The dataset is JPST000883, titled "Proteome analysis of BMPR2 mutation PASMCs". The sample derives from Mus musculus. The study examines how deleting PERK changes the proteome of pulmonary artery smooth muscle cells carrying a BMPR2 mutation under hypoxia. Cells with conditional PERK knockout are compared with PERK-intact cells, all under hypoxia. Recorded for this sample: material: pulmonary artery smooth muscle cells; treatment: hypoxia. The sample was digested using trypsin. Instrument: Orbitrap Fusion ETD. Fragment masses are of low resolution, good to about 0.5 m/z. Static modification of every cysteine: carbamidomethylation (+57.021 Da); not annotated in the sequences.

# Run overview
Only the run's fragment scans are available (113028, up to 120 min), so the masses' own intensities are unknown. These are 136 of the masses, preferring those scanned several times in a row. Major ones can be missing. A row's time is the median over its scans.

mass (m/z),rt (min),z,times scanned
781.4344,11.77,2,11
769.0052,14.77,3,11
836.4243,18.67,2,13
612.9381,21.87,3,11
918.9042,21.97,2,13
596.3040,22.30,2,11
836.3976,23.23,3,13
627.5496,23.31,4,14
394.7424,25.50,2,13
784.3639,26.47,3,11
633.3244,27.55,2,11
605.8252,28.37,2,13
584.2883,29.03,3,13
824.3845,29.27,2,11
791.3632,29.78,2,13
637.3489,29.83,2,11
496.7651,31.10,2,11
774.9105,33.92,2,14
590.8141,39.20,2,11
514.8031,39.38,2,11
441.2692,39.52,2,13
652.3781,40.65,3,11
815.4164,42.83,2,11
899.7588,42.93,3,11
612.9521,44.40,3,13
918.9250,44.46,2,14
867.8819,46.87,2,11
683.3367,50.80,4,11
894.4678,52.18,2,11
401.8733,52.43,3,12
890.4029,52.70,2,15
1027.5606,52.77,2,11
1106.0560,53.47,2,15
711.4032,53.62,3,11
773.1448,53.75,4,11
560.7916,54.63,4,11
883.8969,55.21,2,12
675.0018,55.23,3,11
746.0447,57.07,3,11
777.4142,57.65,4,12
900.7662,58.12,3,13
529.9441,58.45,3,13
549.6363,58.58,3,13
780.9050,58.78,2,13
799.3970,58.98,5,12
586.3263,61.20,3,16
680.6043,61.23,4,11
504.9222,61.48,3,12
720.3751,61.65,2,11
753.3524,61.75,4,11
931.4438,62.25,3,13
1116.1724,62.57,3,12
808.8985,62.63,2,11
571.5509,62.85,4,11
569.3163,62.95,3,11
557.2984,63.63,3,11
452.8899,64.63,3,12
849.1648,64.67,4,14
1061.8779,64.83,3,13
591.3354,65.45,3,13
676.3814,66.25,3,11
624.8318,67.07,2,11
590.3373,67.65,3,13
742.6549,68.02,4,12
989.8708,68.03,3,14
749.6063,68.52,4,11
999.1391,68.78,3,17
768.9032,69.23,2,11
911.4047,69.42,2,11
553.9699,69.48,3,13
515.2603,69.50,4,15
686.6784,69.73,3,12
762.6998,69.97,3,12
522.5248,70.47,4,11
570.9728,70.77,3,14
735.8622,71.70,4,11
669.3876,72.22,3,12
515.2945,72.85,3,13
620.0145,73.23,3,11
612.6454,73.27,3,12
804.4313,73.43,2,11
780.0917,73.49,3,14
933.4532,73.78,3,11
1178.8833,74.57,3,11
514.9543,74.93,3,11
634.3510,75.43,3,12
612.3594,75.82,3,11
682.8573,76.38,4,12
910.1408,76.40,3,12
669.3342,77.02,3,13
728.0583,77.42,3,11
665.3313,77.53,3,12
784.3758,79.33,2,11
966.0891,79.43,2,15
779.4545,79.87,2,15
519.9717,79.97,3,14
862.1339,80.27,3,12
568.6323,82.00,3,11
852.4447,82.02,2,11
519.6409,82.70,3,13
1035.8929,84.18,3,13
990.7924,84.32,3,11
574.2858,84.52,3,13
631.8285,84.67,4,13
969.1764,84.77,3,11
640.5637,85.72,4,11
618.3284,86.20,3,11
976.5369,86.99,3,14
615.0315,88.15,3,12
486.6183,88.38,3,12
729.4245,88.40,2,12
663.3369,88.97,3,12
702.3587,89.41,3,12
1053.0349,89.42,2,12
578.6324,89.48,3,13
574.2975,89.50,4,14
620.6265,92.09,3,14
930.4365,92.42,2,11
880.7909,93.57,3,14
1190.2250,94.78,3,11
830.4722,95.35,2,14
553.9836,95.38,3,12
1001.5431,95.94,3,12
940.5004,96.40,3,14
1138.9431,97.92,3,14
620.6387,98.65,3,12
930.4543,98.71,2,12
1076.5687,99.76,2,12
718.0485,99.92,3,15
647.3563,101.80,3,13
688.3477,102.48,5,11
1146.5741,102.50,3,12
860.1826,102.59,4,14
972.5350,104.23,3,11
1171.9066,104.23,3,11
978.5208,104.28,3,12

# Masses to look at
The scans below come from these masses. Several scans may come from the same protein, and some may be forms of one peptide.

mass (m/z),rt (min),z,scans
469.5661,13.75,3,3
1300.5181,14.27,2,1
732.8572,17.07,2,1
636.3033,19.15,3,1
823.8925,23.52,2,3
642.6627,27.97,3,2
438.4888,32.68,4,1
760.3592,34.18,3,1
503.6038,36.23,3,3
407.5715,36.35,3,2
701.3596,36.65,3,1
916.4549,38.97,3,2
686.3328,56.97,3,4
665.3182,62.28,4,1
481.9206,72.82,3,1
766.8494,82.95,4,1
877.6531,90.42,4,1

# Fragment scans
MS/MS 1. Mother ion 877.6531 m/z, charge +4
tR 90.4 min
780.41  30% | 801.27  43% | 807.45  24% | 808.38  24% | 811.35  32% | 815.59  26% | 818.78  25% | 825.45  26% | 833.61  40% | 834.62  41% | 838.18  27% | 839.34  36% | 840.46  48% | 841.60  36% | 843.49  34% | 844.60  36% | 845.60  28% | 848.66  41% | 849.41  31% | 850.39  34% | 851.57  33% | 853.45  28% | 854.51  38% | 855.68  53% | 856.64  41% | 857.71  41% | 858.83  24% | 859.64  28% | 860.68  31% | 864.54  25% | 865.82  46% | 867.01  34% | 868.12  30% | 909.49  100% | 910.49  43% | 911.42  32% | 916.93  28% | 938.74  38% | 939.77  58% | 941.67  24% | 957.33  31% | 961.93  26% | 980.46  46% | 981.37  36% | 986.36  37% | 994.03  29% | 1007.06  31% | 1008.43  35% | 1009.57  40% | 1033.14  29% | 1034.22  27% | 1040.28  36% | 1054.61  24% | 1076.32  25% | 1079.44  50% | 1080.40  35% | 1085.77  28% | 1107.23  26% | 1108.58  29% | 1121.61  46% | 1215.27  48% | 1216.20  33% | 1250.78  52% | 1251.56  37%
Assigned peaks:
y(6): 780.41
y(7): 909.49
y(8): 1008.43
y(16)^2+: 939.77
y(18)^2+: 1076.32
y(20)^2+: 1215.27
b(9): 1079.44
b(21)^2+: 1250.78
b(8) or b(16)^2+: 980.46
y(7) isotope: 910.49
b(9) isotope: 1080.40
Potential peptides:
#1 MSEMCEVLVYDSWEAEDPTKVVEDIEYLK (0.90)
Protein: NADH dehydrogenase [ubiquinone] 1 alpha subcomplex subunit 10, mitochondrial (Ndufa10, Q99LC3)

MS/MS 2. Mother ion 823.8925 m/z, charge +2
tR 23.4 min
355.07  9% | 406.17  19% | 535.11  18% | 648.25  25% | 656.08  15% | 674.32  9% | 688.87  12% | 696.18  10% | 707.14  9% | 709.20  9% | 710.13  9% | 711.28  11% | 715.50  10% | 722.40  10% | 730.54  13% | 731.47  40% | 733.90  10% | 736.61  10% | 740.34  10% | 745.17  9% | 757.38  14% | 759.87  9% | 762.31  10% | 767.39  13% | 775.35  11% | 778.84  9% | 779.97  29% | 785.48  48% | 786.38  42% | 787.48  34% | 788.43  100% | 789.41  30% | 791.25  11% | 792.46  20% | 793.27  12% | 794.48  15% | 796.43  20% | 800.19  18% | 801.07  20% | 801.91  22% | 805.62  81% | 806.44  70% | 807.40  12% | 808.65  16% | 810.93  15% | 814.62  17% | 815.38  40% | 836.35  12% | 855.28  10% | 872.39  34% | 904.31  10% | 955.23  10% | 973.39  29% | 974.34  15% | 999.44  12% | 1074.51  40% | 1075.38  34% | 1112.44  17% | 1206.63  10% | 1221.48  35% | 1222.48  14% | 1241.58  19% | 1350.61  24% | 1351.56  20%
Assigned peaks:
y(4): 406.17
y(5): 535.11
y(6): 648.25
y(7): 785.48
y(8): 872.39
y(9): 973.39
y(10): 1074.51
y(11): 1221.48
y(12): 1350.61
y(14)^2+: 788.43
b(6): 674.32
b(7): 775.35
b(9): 999.44
b(10): 1112.44
b(11): 1241.58
y(7)-H2O: 767.39
b(7)-H2O: 757.38
y(9) isotope: 974.34
y(10) isotope: 1075.38
y(11) isotope: 1222.48
y(12) isotope: 1351.56
Potential peptides:
#1 APQEFTTSHLESGSR (0.99)
Protein: ADP-dependent glucokinase (Adpgk, Q8VDL4)

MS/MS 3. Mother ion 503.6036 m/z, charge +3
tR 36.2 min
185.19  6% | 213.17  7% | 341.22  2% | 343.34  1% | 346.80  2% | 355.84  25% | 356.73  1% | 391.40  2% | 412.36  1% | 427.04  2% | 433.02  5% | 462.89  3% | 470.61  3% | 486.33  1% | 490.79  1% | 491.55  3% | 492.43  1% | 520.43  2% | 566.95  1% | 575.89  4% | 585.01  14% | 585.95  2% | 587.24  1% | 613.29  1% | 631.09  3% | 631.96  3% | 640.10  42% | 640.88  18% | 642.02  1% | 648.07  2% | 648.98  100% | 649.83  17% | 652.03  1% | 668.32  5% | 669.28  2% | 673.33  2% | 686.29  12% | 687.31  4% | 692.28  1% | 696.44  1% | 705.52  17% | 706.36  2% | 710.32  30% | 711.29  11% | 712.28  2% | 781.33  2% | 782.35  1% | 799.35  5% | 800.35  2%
Assigned peaks:
y(6): 710.32
y(6)^2+: 355.84
y(8)^2+: 462.89
y(10)^2+: 585.01
y(11)^2+: 648.98
y(12)^2+: 705.52
b(2): 213.17
b(3): 341.22
b(6): 686.29
b(7): 799.35
y(10)-H2O^2+: 575.89
b(6)-H2O: 668.32
b(7)-H2O: 781.33
a(2): 185.19
b(6) isotope: 687.31
y(6) isotope: 711.29
b(7) isotope: 800.35
Potential peptides:
#1 VLQEDTLPDLHTK (0.99)
Protein: Basigin (Bsg, P18572)

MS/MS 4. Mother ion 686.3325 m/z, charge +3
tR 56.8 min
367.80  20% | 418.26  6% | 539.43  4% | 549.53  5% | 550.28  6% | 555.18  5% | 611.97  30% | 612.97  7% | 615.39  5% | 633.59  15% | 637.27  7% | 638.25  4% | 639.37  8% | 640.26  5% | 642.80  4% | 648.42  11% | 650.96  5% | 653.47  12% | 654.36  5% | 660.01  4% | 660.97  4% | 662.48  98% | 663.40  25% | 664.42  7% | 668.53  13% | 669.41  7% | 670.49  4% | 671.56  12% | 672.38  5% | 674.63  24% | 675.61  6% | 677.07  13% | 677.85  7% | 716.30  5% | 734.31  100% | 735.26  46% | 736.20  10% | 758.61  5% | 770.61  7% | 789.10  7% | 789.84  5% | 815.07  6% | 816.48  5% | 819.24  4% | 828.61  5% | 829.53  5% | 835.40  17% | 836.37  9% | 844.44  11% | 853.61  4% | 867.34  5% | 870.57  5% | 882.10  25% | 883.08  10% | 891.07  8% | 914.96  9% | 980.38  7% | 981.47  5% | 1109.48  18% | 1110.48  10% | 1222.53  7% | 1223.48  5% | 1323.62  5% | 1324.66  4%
Assigned peaks:
y(13)^2+: 734.31
b(11)^2+: 662.48
Potential peptides:
#1 TFDNLKTCPSCGITFAPK (0.35)
Protein: Adenylate cyclase type 9 (Adcy9, P51830), if the peptide is right

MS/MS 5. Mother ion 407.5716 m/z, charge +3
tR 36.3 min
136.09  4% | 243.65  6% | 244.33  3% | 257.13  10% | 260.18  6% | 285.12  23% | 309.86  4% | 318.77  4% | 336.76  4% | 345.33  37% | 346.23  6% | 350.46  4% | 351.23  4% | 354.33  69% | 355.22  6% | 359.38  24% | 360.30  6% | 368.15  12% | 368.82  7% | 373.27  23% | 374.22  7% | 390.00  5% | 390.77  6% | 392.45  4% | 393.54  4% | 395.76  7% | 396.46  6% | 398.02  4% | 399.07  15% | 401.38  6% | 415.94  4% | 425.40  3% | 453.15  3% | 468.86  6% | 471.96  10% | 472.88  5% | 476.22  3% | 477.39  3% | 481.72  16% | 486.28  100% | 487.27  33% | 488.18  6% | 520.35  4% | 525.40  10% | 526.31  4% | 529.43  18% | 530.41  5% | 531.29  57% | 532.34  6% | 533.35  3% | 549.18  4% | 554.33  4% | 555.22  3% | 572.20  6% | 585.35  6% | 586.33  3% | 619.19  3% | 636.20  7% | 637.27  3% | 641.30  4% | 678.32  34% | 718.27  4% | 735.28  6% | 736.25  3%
Assigned peaks:
y(2): 260.18
y(6)^2+: 368.15
b(3): 373.27
b(8)^2+: 481.72
a(3): 345.33
b(5)-NH3^2+ or b(5)-H2O^2+: 285.12
imm(Y): 136.09
b(3) isotope: 374.22
Potential peptides:
#1 RDTNVLVYIK (0.50)
Protein: Suppressor of tumorigenicity 7 protein (St7, Q99M96) (or a close relative), if the peptide is right

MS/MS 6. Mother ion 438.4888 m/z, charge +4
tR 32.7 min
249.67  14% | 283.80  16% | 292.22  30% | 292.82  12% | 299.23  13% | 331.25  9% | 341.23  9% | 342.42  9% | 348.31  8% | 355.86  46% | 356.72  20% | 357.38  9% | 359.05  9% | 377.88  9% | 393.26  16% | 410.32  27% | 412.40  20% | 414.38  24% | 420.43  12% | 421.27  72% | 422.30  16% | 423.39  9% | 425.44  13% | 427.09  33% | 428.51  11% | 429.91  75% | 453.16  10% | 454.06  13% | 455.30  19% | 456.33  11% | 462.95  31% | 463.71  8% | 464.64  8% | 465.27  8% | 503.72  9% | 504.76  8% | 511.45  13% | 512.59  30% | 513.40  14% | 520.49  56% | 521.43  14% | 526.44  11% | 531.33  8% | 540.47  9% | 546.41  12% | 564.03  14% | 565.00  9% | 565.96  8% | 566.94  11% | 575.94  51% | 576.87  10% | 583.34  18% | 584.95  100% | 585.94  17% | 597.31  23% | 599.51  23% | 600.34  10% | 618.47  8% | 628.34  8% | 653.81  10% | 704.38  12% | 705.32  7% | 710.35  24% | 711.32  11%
Compared with scan 3, this peptide measures about 242.14 Da heavier. Recurring here: scan 3's y(6), y(6)^2+, y(8)^2+ and y(10)^2+. Shifted by that mass: scan 3's b(2) to 455.30 (b(5) here), b(3) to 583.34 (b(6) here).
Assigned peaks:
y(6): 710.35
y(6)^2+: 355.86
y(8)^2+: 462.95
y(9)^2+: 520.49
y(10)^2+: 584.95
b(5): 455.30
b(6): 583.34
b(6)^2+: 292.22
b(8)^2+: 414.38
y(6) isotope: 711.32
Potential peptides:
#1 GGKVLQEDTLPDLHTK (0.99)
Protein: Basigin (Bsg, P18572)

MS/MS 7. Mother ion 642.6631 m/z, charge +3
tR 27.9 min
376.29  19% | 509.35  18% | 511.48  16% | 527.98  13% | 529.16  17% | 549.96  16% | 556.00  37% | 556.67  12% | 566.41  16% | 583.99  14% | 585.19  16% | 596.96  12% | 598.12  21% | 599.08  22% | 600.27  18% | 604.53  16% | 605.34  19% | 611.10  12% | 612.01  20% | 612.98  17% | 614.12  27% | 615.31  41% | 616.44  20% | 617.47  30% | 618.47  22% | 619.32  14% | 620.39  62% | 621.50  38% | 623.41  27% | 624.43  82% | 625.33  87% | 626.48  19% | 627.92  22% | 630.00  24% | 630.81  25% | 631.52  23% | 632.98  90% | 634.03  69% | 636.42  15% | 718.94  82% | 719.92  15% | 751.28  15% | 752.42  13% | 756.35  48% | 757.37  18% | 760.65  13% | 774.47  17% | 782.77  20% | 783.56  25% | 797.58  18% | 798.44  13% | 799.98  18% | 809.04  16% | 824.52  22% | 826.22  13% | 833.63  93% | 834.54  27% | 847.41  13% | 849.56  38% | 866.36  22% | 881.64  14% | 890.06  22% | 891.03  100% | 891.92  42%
Assigned peaks:
y(5): 636.42
y(6): 751.28
y(7): 866.36
y(11)^2+: 632.98
y(13)^2+: 718.94
y(15)^2+: 833.63
y(15)^3+: 556.00
y(16)^2+: 890.06
b(15)^2+: 809.04
Potential peptides:
#1 FLTKGDNNAVDDRGLYK (0.99)
Protein: Signal peptidase complex catalytic subunit SEC11A (Sec11a, Q9R0P6)

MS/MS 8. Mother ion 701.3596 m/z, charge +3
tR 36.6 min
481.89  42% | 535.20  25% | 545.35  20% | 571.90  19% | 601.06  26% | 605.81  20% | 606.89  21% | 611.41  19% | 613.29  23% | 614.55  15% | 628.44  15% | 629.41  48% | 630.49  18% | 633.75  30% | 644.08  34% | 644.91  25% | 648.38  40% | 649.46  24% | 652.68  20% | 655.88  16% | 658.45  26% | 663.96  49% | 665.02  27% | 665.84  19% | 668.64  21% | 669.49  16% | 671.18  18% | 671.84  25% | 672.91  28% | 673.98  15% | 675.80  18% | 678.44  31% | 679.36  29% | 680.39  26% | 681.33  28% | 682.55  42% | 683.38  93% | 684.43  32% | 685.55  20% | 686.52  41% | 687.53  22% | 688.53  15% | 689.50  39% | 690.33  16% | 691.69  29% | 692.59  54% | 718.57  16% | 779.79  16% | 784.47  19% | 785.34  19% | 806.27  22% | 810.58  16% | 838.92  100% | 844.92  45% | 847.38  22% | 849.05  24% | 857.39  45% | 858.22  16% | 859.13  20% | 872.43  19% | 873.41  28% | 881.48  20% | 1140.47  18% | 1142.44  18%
Against scan 2, this peptide measures about 455.29 Da heavier. Shared peaks include scan 2's y(5), y(6) and y(8).
Assigned peaks:
y(5): 535.20
y(6): 648.38
y(8): 872.43
y(11)^2+: 611.41
y(12)^2+: 675.80
b(8): 881.48
b(14)^2+: 784.47
b(15)^2+: 849.05
Potential peptides:
#1 VSLRAPQEFTTSHLESGSR (0.90)
Protein: ADP-dependent glucokinase (Adpgk, Q8VDL4)

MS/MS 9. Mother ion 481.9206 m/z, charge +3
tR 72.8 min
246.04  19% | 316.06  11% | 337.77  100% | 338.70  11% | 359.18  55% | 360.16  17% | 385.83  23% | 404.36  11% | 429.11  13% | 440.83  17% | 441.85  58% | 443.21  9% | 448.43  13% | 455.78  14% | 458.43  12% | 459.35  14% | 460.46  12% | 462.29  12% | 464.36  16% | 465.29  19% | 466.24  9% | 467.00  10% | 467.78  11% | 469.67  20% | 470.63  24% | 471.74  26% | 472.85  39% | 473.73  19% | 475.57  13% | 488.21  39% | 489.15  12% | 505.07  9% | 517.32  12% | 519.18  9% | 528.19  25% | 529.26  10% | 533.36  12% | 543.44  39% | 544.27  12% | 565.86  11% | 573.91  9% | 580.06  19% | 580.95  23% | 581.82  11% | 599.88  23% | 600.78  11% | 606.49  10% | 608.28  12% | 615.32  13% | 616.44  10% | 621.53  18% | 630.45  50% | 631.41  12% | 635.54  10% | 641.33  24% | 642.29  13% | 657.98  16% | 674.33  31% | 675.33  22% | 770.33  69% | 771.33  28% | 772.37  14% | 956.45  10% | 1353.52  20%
Assigned peaks:
y(2): 246.04
y(3): 359.18
y(4): 488.21
y(5): 674.33
y(5)^2+: 337.77
y(9)^2+: 580.95
y(10)^2+: 630.45
b(5): 528.19
b(6): 641.33
b(7): 770.33
b(7)^2+: 385.83
b(8): 956.45
b(9)^2+: 543.44
b(10)^2+: 599.88
b(11)^2+: 635.54
b(8)-H2O^2+: 469.67
y(3) isotope: 360.16
y(4) isotope: 489.15
b(5) isotope: 529.26
b(7) isotope: 771.33
Potential peptides:
#1 ALVDELEWEIAR (0.99)
Protein: Protein canopy homolog 2 (Cnpy2, Q9QXT0)

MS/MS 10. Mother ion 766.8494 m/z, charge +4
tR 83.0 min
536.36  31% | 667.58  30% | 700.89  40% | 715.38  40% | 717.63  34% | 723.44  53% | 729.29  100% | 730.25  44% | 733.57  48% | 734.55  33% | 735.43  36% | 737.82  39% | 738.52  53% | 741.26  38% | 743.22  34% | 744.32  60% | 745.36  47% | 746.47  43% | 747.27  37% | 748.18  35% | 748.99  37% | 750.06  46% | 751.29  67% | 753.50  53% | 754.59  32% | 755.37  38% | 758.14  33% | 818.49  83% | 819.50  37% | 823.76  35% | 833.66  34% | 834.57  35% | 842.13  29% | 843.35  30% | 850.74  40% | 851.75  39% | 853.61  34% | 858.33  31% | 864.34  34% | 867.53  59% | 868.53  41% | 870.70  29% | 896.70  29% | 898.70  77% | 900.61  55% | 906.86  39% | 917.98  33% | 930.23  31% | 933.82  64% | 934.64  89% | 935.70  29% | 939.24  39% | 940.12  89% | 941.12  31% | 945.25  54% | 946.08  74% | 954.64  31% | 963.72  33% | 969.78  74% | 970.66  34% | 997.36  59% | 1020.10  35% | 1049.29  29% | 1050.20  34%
Assigned peaks:
y(7): 867.53
y(13)^2+: 733.57
y(15)^2+: 818.49
y(16)^2+: 898.70
y(18)^2+: 1020.10
y(7) isotope: 868.53
Potential peptides:
#1 TEQDGHDIENECLGMAVLAISHYAMMK via the M+1 peak (0.40)
Protein: Tyrosine-protein kinase JAK1 (Jak1, P52332), if the peptide is right

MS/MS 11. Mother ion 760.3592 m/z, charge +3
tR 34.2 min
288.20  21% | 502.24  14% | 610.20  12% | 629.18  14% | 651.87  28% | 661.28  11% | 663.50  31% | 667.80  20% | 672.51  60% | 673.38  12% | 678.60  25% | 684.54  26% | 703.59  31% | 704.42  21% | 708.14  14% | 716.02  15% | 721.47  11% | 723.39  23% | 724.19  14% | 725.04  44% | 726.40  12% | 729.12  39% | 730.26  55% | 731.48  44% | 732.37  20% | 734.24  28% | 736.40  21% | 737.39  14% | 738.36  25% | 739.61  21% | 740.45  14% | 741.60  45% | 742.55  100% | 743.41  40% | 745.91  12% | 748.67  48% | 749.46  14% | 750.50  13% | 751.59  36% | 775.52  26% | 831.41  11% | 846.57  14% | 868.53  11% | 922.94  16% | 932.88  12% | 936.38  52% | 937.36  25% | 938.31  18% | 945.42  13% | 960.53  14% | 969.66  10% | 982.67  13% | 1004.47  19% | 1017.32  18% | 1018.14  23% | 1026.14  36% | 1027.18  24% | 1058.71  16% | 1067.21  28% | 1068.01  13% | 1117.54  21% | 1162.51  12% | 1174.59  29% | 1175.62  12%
Assigned peaks:
y(8): 831.41
y(9): 945.42
y(11): 1117.54
y(13)^2+: 672.51
y(17)^2+: 969.66
y(18)^2+: 1026.14
y(18)^3+: 684.54
b(4): 502.24
b(7): 936.38
b(9): 1162.51
b(10)^2+: 610.20
b(11)^2+: 667.80
b(12)^2+: 725.04
b(13)^2+: 775.52
b(15)^2+: 868.53
b(16)^2+: 932.88
b(19)^2+: 1067.21
b(12)-H2O^2+: 716.02
y(7) or y(14)^2+: 730.26
b(7) isotope: 937.36
Potential peptides:
#1 VELCRYDPEGDNTGEQVAVK (0.99)
Protein: Tyrosine-protein kinase JAK1 (Jak1, P52332)

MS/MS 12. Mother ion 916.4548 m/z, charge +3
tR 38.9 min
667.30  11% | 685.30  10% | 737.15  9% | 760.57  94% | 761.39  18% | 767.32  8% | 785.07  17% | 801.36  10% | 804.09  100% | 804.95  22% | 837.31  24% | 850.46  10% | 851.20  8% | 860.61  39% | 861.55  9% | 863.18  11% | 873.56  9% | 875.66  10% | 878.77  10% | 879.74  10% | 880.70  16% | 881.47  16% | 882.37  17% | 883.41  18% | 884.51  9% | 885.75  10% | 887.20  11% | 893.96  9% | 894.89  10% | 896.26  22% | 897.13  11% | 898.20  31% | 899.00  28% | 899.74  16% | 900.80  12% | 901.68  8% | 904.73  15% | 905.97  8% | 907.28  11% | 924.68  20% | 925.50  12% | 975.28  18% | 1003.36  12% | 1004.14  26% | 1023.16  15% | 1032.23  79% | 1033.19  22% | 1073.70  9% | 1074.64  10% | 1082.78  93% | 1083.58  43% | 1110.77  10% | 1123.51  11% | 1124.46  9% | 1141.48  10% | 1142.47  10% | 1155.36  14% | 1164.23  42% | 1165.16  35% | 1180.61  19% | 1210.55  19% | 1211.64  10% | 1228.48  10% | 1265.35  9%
Assigned peaks:
y(15)^2+: 760.57
y(16)^2+: 804.09
y(17)^2+: 860.61
y(18)^2+: 896.26
y(19)^2+: 924.68
y(20)^2+: 975.28
y(22)^2+: 1032.23
y(23)^2+: 1082.78
y(24)^2+: 1164.23
b(6): 685.30
b(12): 1141.48
b(13): 1228.48
b(6)-H2O: 667.30
b(9)-H2O: 882.37
b(12)-H2O: 1123.51
b(13)-H2O: 1210.55
b(12)-H2O isotope: 1124.46
Potential peptides:
#1 GYSLYTGGTGALSPGGPQAQNSPRPASR (0.90)
Protein: EMILIN-1 (Emilin1, Q99K41)

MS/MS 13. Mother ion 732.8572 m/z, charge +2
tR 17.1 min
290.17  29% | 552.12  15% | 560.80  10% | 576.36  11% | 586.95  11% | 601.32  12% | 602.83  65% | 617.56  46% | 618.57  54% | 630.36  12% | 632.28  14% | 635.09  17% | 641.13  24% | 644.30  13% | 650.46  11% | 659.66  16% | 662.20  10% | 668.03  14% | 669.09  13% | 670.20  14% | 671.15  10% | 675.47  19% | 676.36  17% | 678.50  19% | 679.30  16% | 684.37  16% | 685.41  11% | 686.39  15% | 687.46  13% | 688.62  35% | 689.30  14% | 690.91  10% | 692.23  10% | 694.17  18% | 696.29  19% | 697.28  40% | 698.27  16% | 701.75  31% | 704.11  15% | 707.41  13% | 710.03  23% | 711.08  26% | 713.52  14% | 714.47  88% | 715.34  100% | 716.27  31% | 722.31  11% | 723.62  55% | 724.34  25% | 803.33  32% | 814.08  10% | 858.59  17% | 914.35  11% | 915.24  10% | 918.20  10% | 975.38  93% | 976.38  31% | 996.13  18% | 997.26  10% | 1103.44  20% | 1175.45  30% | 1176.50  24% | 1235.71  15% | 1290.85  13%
Assigned peaks:
y(2): 290.17
y(6): 689.30
y(7): 803.33
y(9): 975.38
y(10): 1103.44
y(11)^2+: 602.83
b(6): 662.20
b(11): 1175.45
b(6)-H2O: 644.30
precursor-H2O^2+: 723.62
y(9) isotope: 976.38
b(11) isotope: 1176.50
Potential peptides:
#1 FLTKGDNNAVDDR (0.99)
Protein: Signal peptidase complex catalytic subunit SEC11A (Sec11a, Q9R0P6)

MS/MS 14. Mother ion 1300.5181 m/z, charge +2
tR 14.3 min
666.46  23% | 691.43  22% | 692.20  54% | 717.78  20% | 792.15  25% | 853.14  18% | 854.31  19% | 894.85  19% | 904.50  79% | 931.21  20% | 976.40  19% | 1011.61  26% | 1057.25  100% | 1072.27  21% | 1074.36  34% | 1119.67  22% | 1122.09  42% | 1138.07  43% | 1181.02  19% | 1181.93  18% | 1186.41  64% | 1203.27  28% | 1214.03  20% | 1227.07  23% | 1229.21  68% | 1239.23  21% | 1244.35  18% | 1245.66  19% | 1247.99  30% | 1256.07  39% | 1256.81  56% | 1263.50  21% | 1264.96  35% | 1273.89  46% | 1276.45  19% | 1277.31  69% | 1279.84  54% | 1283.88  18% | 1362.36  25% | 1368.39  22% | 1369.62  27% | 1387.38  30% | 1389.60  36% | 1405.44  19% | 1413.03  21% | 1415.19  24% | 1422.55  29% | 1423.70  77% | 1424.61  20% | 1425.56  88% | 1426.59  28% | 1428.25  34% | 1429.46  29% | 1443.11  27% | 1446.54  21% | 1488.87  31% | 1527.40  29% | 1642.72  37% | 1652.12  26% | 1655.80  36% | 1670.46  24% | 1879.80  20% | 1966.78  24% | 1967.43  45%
Assigned peaks: nothing assigned
Potential peptides: none found

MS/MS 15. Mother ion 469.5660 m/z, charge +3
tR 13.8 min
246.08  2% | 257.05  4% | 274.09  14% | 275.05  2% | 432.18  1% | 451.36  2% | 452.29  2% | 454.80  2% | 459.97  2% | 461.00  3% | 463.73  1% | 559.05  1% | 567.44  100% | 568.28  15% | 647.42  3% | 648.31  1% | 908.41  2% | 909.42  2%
Assigned peaks: nothing assigned
Potential peptides: not identified

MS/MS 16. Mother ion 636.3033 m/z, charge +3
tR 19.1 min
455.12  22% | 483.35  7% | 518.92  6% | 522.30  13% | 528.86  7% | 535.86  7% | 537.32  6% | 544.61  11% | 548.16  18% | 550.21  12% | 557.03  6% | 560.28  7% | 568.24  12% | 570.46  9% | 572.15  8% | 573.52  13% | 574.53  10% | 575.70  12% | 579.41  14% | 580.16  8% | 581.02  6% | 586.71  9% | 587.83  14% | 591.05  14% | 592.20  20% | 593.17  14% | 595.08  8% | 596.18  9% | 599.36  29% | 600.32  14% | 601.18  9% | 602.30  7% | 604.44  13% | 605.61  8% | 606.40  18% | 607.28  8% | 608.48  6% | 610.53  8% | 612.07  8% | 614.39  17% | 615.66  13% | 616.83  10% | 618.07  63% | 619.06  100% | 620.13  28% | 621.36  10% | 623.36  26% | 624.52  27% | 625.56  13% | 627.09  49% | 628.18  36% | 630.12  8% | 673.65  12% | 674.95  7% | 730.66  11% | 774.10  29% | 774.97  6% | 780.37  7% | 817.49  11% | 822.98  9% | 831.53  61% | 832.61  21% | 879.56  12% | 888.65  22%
Assigned peaks:
y(10)^2+: 522.30
y(13)^2+: 630.12
y(14)^2+: 673.65
y(15)^2+: 730.66
y(16)^2+: 774.10
y(17)^2+: 831.53
y(18)^2+: 888.65
b(13)^2+: 587.83
Potential peptides:
#1 MNDSNSSGAGGPVKITESR (0.99)
Protein: Ras-related protein Rab-8B (Rab8b, P61028)

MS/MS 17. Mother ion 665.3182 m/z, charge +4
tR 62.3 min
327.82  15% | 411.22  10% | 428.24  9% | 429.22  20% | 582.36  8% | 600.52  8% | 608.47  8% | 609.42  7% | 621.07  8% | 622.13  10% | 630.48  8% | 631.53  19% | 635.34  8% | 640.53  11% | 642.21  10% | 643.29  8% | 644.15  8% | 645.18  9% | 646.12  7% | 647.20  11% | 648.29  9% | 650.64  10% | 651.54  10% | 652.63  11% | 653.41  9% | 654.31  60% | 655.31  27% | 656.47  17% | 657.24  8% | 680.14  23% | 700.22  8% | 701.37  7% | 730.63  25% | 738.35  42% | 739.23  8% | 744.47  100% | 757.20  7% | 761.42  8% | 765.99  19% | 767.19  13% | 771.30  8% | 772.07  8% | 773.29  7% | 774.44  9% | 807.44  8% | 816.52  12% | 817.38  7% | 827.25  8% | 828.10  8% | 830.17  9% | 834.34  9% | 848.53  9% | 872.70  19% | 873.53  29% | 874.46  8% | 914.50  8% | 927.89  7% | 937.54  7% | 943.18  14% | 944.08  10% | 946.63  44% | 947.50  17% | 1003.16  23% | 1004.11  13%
Assigned peaks:
y(4): 428.24
y(6): 654.31
y(6)^2+: 327.82
y(8): 914.50
b(14)^2+: 816.52
b(16)^2+: 946.63
b(17)^2+: 1003.16
y(4)-NH3: 411.22
b(14)-H2O^2+: 807.44
b(16)-H2O^2+: 937.54
y(6) isotope: 655.31
Potential peptides:
#1 YIVDADDRSGEYSCIFLPEPVGR (0.90)
Protein: Basigin (Bsg, P18572)

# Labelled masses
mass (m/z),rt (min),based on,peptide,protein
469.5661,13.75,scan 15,unknown,-
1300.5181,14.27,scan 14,unknown,-
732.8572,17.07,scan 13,FLTKGDNNAVDDR,Sec11a
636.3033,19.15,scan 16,MNDSNSSGAGGPVKITESR,Rab8b
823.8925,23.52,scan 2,APQEFTTSHLESGSR,Adpgk
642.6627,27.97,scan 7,FLTKGDNNAVDDRGLYK,Sec11a
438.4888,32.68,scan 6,GGKVLQEDTLPDLHTK,Bsg
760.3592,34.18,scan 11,VELCRYDPEGDNTGEQVAVK,Jak1
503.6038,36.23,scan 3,VLQEDTLPDLHTK,Bsg
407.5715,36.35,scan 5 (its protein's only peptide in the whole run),RDTNVLVYIK (only a guess),"St7 (or a close relative), if the peptide is right (rests on one peptide)"
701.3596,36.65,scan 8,VSLRAPQEFTTSHLESGSR,Adpgk
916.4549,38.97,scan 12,GYSLYTGGTGALSPGGPQAQNSPRPASR,Emilin1
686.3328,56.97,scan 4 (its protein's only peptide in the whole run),TFDNLKTCPSCGITFAPK (only a guess),"Adcy9, if the peptide is right (rests on one peptide)"
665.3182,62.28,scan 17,YIVDADDRSGEYSCIFLPEPVGR,Bsg
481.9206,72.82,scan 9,ALVDELEWEIAR,Cnpy2
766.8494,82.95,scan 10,TEQDGHDIENECLGMAVLAISHYAMMK via the M+1 peak (only a guess),"Jak1, if the peptide is right"
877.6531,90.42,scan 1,MSEMCEVLVYDSWEAEDPTKVVEDIEYLK,Ndufa10

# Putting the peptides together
- Scans 2 and 8: 2 peptides of ADP-dependent glucokinase (Adpgk, Q8VDL4). These scans cover residues 425-443 of its 496 residues.
- Scans 3, 6 and 17: 3 peptides of Basigin (Bsg, P18572). These scans cover residues 174-212 of its 389 residues.
- Scans 7 and 13: 2 peptides of Signal peptidase complex catalytic subunit SEC11A (Sec11a, Q9R0P6). These scans cover residues 111-127 of its 179 residues.